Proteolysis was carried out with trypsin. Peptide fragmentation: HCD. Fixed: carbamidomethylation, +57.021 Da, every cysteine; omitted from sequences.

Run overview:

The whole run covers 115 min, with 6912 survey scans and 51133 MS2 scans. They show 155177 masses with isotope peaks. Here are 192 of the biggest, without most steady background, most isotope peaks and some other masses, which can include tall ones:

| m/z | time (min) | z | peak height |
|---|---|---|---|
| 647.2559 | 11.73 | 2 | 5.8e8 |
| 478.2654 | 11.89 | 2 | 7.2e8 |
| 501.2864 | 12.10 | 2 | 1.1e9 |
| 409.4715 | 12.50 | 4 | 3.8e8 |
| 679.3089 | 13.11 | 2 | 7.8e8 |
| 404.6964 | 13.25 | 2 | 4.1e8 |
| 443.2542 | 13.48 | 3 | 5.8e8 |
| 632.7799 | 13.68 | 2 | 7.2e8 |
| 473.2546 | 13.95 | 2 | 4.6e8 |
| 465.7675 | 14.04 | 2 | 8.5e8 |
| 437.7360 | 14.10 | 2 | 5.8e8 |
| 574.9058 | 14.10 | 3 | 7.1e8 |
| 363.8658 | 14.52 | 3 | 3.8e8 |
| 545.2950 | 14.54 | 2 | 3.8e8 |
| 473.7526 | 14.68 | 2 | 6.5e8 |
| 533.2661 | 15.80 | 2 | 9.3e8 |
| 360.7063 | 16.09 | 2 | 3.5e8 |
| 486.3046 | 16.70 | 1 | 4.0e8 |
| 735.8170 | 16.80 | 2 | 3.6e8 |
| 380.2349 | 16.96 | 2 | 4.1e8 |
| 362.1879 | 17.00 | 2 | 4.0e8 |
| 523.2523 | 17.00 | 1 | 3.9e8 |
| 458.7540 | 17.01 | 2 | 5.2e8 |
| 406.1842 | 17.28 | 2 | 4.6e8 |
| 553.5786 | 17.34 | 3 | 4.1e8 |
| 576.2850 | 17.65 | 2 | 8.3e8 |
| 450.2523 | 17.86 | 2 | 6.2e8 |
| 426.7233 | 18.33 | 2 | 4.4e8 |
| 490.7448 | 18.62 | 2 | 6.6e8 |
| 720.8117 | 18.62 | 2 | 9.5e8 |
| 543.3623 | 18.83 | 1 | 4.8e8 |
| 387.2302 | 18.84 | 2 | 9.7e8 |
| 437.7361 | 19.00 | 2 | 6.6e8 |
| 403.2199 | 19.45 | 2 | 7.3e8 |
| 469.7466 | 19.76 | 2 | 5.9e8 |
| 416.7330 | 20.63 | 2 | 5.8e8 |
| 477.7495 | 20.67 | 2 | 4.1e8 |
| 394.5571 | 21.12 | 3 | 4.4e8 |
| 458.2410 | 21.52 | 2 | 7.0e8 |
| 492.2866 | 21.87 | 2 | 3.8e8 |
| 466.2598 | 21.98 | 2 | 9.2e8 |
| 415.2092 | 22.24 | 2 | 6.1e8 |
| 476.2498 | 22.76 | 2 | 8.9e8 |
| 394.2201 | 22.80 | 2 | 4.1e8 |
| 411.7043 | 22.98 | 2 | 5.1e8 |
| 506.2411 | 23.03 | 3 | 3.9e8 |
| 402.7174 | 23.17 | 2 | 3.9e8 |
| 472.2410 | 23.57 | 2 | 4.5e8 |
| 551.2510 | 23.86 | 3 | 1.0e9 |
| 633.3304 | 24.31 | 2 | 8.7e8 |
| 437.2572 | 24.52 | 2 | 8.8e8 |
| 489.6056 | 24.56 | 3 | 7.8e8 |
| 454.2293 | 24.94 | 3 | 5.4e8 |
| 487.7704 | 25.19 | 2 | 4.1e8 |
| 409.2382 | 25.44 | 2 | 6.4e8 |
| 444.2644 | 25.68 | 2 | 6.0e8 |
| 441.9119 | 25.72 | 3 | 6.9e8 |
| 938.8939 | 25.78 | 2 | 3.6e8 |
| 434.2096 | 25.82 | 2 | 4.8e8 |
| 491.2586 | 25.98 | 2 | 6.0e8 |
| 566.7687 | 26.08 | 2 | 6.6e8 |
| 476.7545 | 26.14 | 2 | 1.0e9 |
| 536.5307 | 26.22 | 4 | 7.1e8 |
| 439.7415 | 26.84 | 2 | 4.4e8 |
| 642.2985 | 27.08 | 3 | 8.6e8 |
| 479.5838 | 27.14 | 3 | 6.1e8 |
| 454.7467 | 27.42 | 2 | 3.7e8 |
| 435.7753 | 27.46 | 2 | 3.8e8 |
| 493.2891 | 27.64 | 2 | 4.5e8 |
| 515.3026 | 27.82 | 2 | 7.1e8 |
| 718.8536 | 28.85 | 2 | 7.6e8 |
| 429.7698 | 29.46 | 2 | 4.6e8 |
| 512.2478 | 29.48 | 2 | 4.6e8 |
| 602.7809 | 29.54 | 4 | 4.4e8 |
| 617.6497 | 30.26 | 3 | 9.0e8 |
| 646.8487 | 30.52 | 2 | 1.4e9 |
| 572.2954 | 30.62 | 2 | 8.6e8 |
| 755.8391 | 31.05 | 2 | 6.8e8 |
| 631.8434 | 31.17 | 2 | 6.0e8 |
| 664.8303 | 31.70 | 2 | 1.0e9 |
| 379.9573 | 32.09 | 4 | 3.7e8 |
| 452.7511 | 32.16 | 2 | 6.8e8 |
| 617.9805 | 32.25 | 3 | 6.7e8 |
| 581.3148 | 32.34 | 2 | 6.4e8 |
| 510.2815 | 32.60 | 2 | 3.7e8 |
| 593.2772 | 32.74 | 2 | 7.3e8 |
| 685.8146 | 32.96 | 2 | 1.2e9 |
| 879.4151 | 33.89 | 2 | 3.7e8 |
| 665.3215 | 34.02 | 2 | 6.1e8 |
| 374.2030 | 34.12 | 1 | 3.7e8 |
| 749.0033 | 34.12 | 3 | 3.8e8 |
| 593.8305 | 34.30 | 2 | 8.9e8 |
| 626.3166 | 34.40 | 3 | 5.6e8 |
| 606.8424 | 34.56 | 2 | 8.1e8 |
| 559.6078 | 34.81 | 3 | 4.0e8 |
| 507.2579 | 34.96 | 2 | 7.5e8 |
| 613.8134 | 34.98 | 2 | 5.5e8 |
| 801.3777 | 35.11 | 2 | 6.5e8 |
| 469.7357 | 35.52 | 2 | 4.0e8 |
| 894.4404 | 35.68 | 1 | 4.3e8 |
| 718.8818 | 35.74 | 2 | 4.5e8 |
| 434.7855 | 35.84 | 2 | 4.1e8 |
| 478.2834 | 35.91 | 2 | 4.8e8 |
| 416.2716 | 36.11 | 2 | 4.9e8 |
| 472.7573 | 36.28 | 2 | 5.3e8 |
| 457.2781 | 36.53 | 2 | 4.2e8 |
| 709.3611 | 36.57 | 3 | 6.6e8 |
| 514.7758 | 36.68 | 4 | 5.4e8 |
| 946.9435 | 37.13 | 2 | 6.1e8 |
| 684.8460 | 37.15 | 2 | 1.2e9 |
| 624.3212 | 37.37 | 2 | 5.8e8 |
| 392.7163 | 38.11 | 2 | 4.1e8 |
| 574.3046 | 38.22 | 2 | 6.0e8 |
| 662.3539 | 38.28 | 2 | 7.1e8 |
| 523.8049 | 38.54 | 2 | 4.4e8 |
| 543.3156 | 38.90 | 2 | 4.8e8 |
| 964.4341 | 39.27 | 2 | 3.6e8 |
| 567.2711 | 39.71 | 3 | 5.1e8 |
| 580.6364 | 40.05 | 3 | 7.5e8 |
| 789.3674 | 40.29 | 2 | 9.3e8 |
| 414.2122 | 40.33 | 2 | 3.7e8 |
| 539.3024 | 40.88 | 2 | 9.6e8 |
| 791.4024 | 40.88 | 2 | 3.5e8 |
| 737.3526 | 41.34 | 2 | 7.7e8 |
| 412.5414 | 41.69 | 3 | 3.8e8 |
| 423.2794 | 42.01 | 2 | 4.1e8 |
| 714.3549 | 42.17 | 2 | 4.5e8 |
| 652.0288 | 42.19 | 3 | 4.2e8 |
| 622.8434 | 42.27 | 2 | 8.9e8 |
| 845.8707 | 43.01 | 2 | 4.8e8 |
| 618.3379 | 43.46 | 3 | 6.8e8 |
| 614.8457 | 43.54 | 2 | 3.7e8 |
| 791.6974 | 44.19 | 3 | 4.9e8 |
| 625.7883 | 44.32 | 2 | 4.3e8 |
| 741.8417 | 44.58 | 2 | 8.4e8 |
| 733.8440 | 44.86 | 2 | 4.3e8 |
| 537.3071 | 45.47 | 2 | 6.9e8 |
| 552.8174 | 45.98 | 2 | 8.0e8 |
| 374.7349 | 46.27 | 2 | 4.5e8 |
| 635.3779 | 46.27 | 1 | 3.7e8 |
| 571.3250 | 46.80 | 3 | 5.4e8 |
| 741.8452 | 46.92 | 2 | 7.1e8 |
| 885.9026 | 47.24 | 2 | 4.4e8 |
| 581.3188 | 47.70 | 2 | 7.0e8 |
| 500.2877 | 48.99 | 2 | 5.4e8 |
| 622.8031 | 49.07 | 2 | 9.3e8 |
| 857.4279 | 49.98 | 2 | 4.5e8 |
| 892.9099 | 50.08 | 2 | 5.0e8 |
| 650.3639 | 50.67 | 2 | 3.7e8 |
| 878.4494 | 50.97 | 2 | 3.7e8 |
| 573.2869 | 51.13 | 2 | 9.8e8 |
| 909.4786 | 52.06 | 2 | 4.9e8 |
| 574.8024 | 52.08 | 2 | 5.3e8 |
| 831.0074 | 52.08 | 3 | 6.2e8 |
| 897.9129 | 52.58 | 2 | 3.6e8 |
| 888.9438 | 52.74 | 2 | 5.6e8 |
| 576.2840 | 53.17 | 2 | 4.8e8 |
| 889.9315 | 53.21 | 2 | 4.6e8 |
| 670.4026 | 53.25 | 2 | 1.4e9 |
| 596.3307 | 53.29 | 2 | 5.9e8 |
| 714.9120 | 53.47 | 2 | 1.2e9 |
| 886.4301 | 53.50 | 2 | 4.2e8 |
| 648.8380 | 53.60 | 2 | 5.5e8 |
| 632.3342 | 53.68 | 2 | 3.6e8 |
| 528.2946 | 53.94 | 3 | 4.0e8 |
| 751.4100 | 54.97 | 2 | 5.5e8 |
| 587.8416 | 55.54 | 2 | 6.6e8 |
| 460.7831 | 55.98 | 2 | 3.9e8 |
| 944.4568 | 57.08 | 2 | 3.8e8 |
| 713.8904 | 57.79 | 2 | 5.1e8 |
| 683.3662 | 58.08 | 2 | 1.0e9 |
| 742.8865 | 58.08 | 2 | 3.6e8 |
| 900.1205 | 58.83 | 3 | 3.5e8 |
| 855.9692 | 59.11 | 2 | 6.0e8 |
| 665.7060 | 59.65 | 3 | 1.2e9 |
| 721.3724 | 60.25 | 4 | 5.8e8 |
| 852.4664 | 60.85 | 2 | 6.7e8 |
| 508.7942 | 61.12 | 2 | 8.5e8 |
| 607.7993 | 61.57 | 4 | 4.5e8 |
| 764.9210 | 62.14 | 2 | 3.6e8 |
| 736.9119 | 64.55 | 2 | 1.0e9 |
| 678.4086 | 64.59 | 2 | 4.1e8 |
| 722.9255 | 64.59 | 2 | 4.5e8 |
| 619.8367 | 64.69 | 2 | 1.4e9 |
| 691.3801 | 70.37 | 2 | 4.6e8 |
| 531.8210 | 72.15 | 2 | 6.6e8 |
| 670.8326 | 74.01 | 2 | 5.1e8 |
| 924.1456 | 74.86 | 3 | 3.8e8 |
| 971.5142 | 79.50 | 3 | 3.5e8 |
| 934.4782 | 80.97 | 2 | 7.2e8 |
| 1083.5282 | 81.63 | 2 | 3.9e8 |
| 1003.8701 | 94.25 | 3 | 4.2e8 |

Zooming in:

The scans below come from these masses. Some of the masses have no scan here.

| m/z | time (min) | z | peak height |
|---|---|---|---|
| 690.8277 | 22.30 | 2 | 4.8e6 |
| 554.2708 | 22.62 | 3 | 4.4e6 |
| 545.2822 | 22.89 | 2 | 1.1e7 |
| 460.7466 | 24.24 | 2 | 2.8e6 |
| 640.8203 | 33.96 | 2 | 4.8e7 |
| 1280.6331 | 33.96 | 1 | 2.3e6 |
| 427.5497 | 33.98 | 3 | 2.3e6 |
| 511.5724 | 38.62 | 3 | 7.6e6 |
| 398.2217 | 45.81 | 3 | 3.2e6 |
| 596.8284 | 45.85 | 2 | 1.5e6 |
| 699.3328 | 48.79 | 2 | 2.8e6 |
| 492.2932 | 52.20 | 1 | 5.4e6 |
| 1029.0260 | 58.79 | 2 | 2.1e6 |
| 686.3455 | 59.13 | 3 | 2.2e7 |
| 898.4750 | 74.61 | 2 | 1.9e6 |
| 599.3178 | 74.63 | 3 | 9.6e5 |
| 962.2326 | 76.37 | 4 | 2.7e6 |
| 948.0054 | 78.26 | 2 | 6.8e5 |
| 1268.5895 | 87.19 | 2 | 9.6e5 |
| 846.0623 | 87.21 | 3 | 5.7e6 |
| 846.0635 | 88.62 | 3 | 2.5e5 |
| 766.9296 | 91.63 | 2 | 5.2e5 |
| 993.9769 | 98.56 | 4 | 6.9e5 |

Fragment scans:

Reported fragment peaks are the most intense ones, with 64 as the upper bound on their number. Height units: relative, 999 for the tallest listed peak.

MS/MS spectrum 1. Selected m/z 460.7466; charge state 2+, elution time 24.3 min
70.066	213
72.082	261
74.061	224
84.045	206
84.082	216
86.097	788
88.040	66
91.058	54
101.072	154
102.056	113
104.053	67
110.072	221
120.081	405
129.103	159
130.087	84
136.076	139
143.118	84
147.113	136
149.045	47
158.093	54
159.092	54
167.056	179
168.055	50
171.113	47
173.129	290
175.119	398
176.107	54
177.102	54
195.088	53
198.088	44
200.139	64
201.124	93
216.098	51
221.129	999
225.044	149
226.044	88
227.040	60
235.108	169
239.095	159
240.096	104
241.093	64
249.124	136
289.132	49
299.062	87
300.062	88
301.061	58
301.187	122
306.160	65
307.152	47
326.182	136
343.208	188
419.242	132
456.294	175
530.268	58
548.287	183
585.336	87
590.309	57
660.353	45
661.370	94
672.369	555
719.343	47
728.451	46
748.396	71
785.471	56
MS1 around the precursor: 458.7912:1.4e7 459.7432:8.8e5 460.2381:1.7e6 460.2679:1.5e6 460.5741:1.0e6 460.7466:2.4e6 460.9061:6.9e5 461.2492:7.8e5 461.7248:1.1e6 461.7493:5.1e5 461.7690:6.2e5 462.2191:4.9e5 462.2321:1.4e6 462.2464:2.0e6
Labelled peaks: y1 (175.119), y3 (343.208), y4 (456.294), y5 (585.336), y6 (672.369), b2 (249.124), y1-NH3 (158.093), y3-NH3 (326.182), a1 (74.061), a2 (221.129), int. FS (235.108), Imm-P (70.066), Imm-E-H2O (84.045), Imm-L/I (86.097), Imm-E (102.056), Imm-F (120.081)
Peptide: TFSEIPAR
Match probability: 99%

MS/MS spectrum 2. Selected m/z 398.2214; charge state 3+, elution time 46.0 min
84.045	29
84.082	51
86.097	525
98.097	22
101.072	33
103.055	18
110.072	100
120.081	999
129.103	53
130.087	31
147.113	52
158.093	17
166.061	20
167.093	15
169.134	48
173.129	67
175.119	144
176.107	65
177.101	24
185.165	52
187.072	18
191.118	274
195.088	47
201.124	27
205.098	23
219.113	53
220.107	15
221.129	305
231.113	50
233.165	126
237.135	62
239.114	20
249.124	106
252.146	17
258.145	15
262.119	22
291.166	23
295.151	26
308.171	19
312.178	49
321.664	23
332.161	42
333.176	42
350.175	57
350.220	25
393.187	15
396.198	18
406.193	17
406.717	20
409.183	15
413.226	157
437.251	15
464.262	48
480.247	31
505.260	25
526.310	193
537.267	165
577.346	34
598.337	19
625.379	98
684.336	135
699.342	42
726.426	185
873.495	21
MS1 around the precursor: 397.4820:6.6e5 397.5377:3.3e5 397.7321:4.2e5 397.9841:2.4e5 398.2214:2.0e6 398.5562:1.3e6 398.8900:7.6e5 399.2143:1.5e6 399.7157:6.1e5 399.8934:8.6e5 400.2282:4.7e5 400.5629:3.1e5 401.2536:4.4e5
Labelled peaks: y1 (175.119), y2 (312.178), y3 (413.226), y4 (526.310), y5 (625.379), y6 (726.426), y7 (873.495), y7^2 (437.251), b2 (219.113), y1-NH3 (158.093), y2-NH3 (295.151), y3-NH3 (396.198), a2 (191.118), int. TV-CO (173.129), int. TV (201.124), int. FT-CO (221.129), int. FT-H2O (231.113), int. TH (239.114), int. FT (249.124), Imm-L/I (86.097), Imm-H (110.072), Imm-F (120.081)
Peptide: AFTFTVLTHR
Match probability: 99%

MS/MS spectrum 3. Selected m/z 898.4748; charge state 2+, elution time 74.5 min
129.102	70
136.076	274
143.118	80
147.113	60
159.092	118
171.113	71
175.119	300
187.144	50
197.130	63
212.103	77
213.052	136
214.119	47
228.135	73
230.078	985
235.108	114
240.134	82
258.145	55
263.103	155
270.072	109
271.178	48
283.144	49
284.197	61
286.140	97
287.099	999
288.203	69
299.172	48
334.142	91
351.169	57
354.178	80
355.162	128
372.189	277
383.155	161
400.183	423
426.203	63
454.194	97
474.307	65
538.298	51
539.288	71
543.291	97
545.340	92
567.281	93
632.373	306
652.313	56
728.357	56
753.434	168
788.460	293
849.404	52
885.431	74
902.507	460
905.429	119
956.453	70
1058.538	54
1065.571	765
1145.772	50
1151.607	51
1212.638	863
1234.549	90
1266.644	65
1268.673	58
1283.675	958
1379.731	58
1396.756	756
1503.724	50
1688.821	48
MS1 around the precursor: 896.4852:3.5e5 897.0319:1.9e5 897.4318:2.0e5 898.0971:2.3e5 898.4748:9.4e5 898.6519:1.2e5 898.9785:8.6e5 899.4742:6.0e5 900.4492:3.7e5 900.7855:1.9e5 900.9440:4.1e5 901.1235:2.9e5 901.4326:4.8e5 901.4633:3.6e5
Labelled peaks: y1 (175.119), y2 (288.203), y4 (474.307), y5 (545.340), y6 (632.373), y8 (788.460), y9 (902.507), y10 (1065.571), y11 (1212.638), y12 (1283.675), y13 (1396.756), b2 (230.078), b3 (287.099), b4 (400.183), y2-NH3 (271.178), y12-NH3 (1266.644), y13-NH3 (1379.731), b2-NH3 (213.052), b3-NH3 (270.072), b4-NH3 (383.155), b6-NH3 (567.281), a4 (372.189), int. GI-CO (143.118), int. GI (171.113), int. VSA-H2O (240.134), int. VSA (258.145), int. GIL (284.197), int. DGI (286.140), Imm-Y (136.076)
Peptide: NDGILAFYNGVSASVLR
Match probability: 99%

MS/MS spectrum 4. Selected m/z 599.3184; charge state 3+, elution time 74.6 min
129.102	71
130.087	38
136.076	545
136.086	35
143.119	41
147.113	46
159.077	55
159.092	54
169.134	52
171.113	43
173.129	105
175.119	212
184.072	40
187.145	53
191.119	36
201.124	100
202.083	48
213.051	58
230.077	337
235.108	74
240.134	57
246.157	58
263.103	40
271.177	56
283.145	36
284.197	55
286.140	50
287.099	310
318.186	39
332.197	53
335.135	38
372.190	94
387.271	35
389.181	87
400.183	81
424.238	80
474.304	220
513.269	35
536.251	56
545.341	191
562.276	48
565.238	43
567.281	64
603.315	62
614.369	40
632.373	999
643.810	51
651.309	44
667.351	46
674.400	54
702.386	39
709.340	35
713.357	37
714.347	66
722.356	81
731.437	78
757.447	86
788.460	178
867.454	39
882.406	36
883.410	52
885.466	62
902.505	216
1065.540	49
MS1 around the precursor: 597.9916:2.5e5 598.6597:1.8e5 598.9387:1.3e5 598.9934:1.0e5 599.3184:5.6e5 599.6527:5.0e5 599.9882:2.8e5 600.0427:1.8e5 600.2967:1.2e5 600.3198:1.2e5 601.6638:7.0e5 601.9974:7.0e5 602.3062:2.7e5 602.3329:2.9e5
Same neutral mass as scan 3, in a different charge state and at about the same time. The peaks in common include scan 3's b3, b4, y1, y4, y5, y6, y8 and y9.
Labelled peaks: y1 (175.119), y3 (387.271), y4 (474.304), y5 (545.341), y6 (632.373), y7 (731.437), y8 (788.460), y9 (902.505), b2 (230.077), b3 (287.099), b4 (400.183), b5 (513.269), y2-NH3 (271.177), b2-NH3 (213.051), b6-NH3 (567.281), b7-H2O (713.357), b7-NH3 (714.347), a2 (202.083), a4 (372.190), int. GI-CO (143.119), int. SA (159.077), int. GI (171.113), int. GIL (284.197), int. DGI (286.140), int. LAF (332.197), int. YNG (335.135), Imm-Y (136.076)
Peptide: NDGILAFYNGVSASVLR
Match probability: 99%

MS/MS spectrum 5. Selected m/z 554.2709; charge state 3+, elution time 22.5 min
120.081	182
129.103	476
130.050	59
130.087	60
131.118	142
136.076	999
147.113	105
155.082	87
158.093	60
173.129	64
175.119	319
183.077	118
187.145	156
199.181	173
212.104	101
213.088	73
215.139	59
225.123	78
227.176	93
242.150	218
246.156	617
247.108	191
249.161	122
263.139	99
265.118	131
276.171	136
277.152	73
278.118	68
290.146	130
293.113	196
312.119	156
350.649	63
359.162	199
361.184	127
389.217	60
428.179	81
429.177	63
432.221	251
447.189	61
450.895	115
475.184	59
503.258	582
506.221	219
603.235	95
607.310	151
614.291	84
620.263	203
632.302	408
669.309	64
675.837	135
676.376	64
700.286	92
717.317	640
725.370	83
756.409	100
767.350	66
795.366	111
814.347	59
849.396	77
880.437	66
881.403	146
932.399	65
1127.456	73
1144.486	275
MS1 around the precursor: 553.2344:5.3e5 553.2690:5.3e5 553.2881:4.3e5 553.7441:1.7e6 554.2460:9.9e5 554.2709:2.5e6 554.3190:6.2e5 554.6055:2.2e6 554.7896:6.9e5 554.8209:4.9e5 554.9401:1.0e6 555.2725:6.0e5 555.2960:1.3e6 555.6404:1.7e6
Labelled peaks: y1 (175.119), y2 (290.146), y4 (506.221), y5 (620.263), y6 (717.317), y6^2 (359.162), y8 (932.399), y10 (1144.486), b2 (242.150), b3 (389.217), y1-NH3 (158.093), y5-NH3 (603.235), y6-NH3 (700.286), y6-NH3^2 (350.649), y10-NH3 (1127.456), b2-NH3 (225.123), int. PDTN (428.179), Imm-F (120.081)
Peptide: IQFKPDTNPNSEDR
Match probability: 99%

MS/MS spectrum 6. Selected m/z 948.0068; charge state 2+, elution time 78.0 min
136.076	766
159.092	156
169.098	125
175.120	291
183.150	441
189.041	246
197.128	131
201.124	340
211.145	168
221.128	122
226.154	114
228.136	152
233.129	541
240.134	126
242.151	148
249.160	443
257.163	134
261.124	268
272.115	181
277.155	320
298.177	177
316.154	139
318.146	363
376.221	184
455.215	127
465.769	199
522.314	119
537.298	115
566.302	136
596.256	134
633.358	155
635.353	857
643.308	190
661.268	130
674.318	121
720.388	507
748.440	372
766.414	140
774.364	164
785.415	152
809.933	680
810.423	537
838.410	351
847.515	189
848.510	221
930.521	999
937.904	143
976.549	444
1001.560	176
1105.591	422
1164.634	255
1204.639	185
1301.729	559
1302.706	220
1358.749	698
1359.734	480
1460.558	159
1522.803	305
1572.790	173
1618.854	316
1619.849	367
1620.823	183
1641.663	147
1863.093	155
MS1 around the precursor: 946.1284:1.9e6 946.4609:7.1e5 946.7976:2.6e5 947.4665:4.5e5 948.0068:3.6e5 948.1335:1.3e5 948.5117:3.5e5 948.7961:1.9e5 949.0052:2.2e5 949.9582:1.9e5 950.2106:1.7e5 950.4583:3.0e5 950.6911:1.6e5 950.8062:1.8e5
Labelled peaks: y1 (175.120), y5 (635.353), y6 (748.440), y7 (847.515), y8 (976.549), y9 (1105.591), y11 (1301.729), y12 (1358.749), y14 (1618.854), y14^2 (809.933), b2 (277.155), a2 (249.160), int. PYG (318.146), int. PVEE (455.215), int. PYGPVE (643.308), Imm-Y (136.076), y14 13C (1619.849)
Peptide: YLPYGPVEEVLPYLSR
Match probability: 99%

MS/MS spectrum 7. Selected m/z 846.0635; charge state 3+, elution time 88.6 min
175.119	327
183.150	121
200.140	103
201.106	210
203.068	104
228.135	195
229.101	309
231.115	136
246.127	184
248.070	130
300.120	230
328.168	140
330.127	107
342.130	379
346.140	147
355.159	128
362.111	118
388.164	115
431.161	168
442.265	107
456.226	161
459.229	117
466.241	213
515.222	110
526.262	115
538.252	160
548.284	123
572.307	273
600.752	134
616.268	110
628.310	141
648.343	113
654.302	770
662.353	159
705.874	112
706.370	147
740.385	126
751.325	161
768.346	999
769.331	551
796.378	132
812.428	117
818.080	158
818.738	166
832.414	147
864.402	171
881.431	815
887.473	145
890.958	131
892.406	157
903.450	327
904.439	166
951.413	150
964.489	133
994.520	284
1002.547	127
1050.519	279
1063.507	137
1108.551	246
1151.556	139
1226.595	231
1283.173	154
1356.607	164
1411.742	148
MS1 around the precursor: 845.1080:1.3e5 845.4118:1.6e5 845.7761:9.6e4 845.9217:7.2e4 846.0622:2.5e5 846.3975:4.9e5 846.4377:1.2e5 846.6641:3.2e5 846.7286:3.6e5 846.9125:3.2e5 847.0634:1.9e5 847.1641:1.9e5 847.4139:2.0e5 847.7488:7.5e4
Labelled peaks: y1 (175.119), y3 (466.241), y5 (654.302), y6 (768.346), y7 (881.431), y8 (994.520), y9 (1108.551), b7 (832.414), b8 (903.450), b9 (1050.519), y6-NH3 (751.325), y7-NH3 (864.402), int. PED (342.130), int. SCN (362.111), int. CNL (388.164)
Peptide: YPEDLTLAFMSCNLINGMYQR
Match probability: 99%

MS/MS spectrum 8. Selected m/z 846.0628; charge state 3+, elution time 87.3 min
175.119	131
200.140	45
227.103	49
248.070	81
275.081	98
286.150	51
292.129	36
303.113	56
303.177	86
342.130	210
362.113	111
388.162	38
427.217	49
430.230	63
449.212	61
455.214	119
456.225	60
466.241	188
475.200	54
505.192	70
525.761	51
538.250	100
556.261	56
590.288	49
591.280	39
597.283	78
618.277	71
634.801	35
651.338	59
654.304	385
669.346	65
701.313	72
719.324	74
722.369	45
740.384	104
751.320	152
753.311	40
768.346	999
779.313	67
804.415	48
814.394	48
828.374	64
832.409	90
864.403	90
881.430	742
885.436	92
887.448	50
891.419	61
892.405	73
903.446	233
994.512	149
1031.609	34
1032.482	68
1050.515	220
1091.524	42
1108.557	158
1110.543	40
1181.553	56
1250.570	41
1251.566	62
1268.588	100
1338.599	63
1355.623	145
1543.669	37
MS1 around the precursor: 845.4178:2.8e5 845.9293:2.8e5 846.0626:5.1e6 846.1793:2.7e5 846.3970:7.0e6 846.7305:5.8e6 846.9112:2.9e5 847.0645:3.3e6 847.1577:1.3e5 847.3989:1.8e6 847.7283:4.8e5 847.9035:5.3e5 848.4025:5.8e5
The same precursor as scan 7. The peaks in common include scan 7's b9, y1, y3, y5, y6, y7, y8 and y9.
Labelled peaks: y1 (175.119), y2 (303.177), y3 (466.241), y4 (597.283), y5 (654.304), y6 (768.346), y7 (881.430), y8 (994.512), y9 (1108.557), y10^2 (634.801), y11 (1355.623), b4 (505.192), b5 (618.277), b6 (719.324), b7 (832.409), b8 (903.446), b9 (1050.515), b10 (1181.553), b11 (1268.588), y2-NH3 (286.150), y3-NH3 (449.212), y6-NH3 (751.320), y7-NH3 (864.403), y9-NH3 (1091.524), y10-NH3 (1251.566), y11-NH3 (1338.599), b6-H2O (701.313), b7-H2O (814.394), b8-H2O (885.436), b11-H2O (1250.570), a7 (804.415), int. PE (227.103), int. SC (248.070), int. CN (275.081), int. YQ (292.129), int. NGM (303.113), int. PED (342.130), int. SCN (362.113), int. CNL (388.162), int. PEDL (455.214), int. SCNL (475.200), int. PEDLT (556.261), int. PEDLTL (669.346)
Peptide: YPEDLTLAFMSCNLINGMYQR
Match probability: 99%

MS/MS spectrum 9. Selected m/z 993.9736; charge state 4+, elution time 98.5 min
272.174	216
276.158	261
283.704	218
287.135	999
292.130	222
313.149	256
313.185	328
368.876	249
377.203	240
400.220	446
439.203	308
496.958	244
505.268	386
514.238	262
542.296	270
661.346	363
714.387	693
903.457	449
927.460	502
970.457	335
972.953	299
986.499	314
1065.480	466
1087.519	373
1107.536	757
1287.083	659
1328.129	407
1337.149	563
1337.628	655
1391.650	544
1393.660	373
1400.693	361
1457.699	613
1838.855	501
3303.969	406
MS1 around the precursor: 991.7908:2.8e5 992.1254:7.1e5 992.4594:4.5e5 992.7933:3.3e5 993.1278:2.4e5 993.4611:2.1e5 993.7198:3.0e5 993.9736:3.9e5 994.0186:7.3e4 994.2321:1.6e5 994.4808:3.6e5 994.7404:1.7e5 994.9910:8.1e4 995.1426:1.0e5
Labelled peaks: y2 (276.158), y3 (377.203), y4 (505.268), y6 (661.346), y8 (903.457), y12 (1391.650), y15 (1838.855), y17^2 (1065.480), y21^2 (1287.083), y24^2 (1457.699), b3 (287.135), b4 (400.220), b6 (542.296), b10 (927.460), y22-NH3^2 (1328.129), int. YQ (292.130)
Peptide: SAQLAAAQDAMIQ[+0.9840]VSDQLYQFYHQMTQNQGVQTEK isolated at M+1
Match probability: 50%
Also possible: SAQLAAAQDAMIQVSDQLYQFYHQMTQNQGVQTEK isolated at M+2 (35%); something unlisted (15%)

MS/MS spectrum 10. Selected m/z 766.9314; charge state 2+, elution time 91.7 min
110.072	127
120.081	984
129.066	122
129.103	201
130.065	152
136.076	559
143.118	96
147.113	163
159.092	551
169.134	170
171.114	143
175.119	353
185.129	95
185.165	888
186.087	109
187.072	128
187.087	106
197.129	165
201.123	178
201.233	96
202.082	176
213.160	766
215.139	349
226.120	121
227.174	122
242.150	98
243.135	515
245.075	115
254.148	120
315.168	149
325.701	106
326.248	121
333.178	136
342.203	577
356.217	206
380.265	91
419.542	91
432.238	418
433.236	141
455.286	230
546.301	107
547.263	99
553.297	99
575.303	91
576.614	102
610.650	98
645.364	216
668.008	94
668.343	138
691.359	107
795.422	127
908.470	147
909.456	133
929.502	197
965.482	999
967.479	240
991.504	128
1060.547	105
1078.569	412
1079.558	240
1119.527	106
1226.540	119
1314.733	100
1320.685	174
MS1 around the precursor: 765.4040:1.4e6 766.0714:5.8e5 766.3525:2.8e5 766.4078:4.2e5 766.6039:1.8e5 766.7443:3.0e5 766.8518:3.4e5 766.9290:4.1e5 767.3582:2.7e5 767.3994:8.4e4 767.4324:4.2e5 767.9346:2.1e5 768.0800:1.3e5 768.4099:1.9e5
Labelled peaks: y1 (175.119), y3 (432.238), y4 (547.263), y7 (908.470), y8 (965.482), y9 (1078.569), y11 (1320.685), b2 (213.160), b3 (342.203), b4 (455.286), y9-H2O (1060.547), a2 (185.165), int. LG-CO (143.118), int. LG (171.114), int. LE-CO (215.139), int. LL (227.174), int. LE (243.135), int. LEL (356.217), Imm-F (120.081), Imm-W (159.092)
Peptide: VLELLGTFIDWAR
Match probability: 99%

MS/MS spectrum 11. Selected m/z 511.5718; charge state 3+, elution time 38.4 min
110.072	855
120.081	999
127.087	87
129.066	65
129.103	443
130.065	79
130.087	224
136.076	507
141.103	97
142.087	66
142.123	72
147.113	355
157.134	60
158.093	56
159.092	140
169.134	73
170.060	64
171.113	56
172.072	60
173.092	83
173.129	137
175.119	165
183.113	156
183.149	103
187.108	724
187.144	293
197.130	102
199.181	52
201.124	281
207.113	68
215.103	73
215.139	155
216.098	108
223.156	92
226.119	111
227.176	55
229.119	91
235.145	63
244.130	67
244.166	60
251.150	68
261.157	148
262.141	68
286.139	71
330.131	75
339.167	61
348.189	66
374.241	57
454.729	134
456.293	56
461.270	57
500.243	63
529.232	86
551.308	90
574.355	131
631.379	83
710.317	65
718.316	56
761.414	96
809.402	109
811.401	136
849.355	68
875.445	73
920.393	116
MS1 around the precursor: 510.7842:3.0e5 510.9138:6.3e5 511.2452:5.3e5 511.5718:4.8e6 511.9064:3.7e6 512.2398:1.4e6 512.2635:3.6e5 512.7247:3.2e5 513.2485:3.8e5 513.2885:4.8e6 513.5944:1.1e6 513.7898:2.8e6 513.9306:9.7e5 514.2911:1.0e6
Labelled peaks: y1 (147.113), y2 (262.141), y4 (500.243), y6 (718.316), y7 (849.355), y8 (920.393), y9^2 (529.232), y12^2 (710.317), b2 (215.139), y1-H2O (129.103), y1-NH3 (130.087), y2-H2O (244.130), b2-H2O (197.130), a2 (187.144), Imm-H (110.072), Imm-F (120.081)
Peptide: LTNFHAMSMTHDK
Match probability: 99%

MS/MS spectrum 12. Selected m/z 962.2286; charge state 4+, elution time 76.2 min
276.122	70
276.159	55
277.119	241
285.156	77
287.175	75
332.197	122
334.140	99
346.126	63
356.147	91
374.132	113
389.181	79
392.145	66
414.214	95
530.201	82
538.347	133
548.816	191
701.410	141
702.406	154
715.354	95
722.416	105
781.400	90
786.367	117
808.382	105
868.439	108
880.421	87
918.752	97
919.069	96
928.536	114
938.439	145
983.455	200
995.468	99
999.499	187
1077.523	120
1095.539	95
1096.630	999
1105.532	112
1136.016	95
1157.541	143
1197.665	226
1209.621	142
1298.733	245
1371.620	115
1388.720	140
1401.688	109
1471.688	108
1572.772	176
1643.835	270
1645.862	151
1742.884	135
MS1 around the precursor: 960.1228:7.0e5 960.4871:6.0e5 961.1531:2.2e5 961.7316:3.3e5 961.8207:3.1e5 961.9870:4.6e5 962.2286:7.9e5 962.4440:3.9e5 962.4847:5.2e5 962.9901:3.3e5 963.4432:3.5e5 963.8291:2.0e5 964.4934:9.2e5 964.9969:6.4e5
Labelled peaks: y4 (538.347), y5 (701.410), y7 (928.536), y9 (1096.630), y9^2 (548.816), y10 (1197.665), y11 (1298.733), y14 (1643.835), y15 (1742.884), b3 (332.197), int. FE (277.119), int. VAN (285.156), int. FEG (334.140), int. IYH (414.214)
Peptide: IAFEGTFEAQQLHDTN[+0.9840]WIVANCTTPANIYHLLR isolated at M+1
Match probability: 45%
Also possible: IAFEGTFEAQQLHDTNWIVANCTTPANIYHLLR isolated at M+2 (15%); IAFEGTFEAQQ[+0.9840]LHDTNWIVANCTTPANIYHLLR isolated at M+1 (15%); IAFEGTFEAQ[+0.9840]QLHDTNWIVANCTTPANIYHLLR isolated at M+1 (15%)

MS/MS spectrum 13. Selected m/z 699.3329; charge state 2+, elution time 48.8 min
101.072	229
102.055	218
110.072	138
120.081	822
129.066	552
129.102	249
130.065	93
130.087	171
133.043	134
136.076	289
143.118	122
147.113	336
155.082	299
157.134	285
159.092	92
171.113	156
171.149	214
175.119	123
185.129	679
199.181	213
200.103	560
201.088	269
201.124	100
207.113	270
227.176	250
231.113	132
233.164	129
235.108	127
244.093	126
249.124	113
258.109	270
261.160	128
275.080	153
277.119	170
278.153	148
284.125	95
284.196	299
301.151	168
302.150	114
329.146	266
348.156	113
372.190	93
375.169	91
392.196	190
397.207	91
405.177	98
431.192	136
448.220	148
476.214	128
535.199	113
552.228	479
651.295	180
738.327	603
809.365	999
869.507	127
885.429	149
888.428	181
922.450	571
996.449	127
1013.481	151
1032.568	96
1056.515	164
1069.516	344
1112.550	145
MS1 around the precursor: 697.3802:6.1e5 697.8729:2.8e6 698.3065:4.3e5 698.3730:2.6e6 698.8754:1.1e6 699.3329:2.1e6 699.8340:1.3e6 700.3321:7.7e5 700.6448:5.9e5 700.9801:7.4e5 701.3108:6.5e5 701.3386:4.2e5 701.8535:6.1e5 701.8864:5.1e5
Labelled peaks: y1 (147.113), y2 (278.153), y3 (392.196), y4 (552.228), y5 (651.295), y6 (738.327), y7 (809.365), y8 (922.450), y9 (1069.516), b2 (129.066), b3 (200.103), b4 (329.146), b5 (476.214), y1-H2O (129.102), y1-NH3 (130.087), y3-NH3 (375.169), y4-NH3 (535.199), a2 (101.072), a4 (301.151), a5 (448.220), int. LA-CO (157.134), int. LA (185.129), int. AE (201.088), int. FL-CO (233.164), int. EF-CO (249.124), int. GAE (258.109), int. FL (261.160), int. CN (275.080), int. EF (277.119), int. AEF (348.156), int. GAEF (405.177), Imm-E (102.055), Imm-F (120.081), Imm-C(cam) (133.043)
Peptide: AGAEFLASVCNMK
Match probability: 99%

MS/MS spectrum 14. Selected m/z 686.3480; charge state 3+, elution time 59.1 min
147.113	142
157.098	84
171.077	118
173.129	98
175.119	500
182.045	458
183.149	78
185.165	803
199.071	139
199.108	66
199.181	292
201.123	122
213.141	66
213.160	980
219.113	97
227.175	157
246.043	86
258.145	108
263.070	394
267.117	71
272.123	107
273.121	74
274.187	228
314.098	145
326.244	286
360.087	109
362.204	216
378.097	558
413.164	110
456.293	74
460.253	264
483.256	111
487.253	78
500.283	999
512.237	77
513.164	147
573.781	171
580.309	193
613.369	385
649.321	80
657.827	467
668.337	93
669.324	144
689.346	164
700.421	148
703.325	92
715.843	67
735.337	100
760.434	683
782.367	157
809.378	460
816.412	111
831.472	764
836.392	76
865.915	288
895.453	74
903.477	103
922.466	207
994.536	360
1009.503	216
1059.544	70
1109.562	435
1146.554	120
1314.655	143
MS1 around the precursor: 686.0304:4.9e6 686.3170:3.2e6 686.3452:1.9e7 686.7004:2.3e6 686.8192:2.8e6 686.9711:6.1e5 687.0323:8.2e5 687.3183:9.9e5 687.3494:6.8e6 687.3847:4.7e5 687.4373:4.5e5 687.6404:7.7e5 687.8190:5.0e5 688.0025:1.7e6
Labelled peaks: y1 (147.113), y4 (487.253), y6 (703.325), y7 (816.412), y10 (1059.544), b3 (272.123)
Peptide: DGVVLATENVGSVLTDDQPK
Match probability: 65%
Also possible: AAARGPVRSSAGAGGGGGCVADR (10%); something unlisted (25%)
Further peaks fit a co-eluting peptide: DM[+15.9949]DYAFLPIDR/2 at m/z 686.32, with y1 (175.119), b2 (263.070), b3 (378.097), y4 (500.283), y5 (613.369), y6 (760.434), y7 (831.472), y8 (994.536), y9 (1109.562)

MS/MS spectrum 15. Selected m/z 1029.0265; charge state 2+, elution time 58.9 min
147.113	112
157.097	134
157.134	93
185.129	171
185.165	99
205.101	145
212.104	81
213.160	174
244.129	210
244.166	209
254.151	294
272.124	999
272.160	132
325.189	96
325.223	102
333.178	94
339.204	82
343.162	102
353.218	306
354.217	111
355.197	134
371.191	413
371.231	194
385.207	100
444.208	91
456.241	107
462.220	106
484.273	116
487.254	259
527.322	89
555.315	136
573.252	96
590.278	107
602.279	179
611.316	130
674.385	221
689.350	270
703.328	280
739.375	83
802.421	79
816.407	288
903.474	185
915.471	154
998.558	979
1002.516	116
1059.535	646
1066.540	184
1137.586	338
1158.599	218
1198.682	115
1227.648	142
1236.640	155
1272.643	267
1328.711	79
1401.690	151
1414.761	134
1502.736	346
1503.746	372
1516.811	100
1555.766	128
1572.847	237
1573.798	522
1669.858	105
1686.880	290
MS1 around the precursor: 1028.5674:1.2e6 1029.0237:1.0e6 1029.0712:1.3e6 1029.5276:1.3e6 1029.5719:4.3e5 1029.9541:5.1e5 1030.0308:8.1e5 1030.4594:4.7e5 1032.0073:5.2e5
Labelled peaks: y1 (147.113), y2 (244.166), y4 (487.254), y5 (602.279), y6 (703.328), y7 (816.407), y8 (915.471), y9 (1002.516), y10 (1059.535), y11 (1158.599), y12 (1272.643), y13 (1401.690), y14 (1502.736), b3 (272.124), b4 (371.191), b5 (484.273), b6 (555.315), y3-H2O (354.217), y3-NH3 (355.197), y15-H2O (1555.766), a3 (244.129), a6 (527.322), int. GV (157.097), int. LA-CO (157.134), int. LA (185.129), int. VL-CO (185.165), int. VL (213.160), int. ENV (343.162), int. TENV (444.208), y14 13C (1503.746)
Peptide: DGVVLATENVGSVLTDDQPK
Match probability: 99%
Further peaks fit a co-eluting peptide: TMEGDCEVAYTIVQEGEK/2 at m/z 1029.95, with y3 (333.178), y4 (462.220), y5 (590.278), y6 (689.350), y8 (903.474), y9 (1066.540), y10 (1137.586)

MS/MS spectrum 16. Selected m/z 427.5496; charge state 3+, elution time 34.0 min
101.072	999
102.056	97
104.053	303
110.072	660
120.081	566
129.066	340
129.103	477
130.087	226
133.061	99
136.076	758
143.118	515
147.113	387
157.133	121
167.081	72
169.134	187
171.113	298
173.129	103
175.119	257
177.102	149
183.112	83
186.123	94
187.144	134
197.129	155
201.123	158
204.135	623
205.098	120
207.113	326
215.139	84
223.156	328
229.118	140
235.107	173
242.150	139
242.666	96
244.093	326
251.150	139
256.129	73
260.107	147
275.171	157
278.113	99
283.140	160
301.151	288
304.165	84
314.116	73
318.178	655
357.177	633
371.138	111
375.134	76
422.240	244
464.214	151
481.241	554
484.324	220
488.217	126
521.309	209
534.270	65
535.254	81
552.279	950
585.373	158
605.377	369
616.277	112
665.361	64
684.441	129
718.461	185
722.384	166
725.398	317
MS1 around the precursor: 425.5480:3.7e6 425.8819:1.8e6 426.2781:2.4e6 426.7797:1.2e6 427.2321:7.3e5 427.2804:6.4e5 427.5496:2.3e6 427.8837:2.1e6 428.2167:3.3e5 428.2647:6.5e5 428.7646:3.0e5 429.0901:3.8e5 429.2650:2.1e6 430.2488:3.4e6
Labelled peaks: y1 (147.113), y2 (204.135), y3 (318.178), y4 (481.241), y5 (552.279), y6 (665.361), y7 (722.384), b2 (229.118), b3 (357.177), b4 (488.217), b6 (616.277), y1-H2O (129.103), y1-NH3 (130.087), y2-H2O (186.123), y3-NH3 (301.151), y4-NH3 (464.214), y5-NH3 (535.254), a2 (201.123), int. AGL (242.150), int. MAG (260.107), int. DQM (375.134), Imm-Q (101.072), Imm-M (104.053), Imm-Y (136.076)
Peptide: LDQMAGLAYNGK
Match probability: 99%

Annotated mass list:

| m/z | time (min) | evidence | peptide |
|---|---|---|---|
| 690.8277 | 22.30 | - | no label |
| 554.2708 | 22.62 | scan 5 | IQFKPDTNPNSEDR |
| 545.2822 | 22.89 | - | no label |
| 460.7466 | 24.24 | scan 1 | TFSEIPAR |
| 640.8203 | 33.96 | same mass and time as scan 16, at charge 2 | LDQMAGLAYNGK |
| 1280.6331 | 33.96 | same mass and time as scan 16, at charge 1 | LDQMAGLAYNGK |
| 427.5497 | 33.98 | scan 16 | LDQMAGLAYNGK |
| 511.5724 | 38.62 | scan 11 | LTNFHAMSMTHDK |
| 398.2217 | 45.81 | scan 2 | AFTFTVLTHR |
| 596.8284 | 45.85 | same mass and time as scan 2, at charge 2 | AFTFTVLTHR |
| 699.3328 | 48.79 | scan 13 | AGAEFLASVCNMK |
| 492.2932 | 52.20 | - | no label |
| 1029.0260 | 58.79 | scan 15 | DGVVLATENVGSVLTDDQPK |
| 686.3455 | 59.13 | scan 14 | DGVVLATENVGSVLTDDQPK (uncertain) |
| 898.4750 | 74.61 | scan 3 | NDGILAFYNGVSASVLR |
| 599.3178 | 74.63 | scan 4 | NDGILAFYNGVSASVLR |
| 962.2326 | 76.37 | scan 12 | IAFEGTFEAQQLHDTN[+0.9840]WIVANCTTPANIYHLLR isolated at M+1 (uncertain) |
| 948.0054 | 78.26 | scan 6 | YLPYGPVEEVLPYLSR |
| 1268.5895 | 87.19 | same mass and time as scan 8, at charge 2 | YPEDLTLAFMSCNLINGMYQR |
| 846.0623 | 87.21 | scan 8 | YPEDLTLAFMSCNLINGMYQR |
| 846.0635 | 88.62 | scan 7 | YPEDLTLAFMSCNLINGMYQR |
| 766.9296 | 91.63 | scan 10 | VLELLGTFIDWAR |
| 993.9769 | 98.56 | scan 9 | SAQLAAAQDAMIQ[+0.9840]VSDQLYQFYHQMTQNQGVQTEK isolated at M+1 (uncertain) |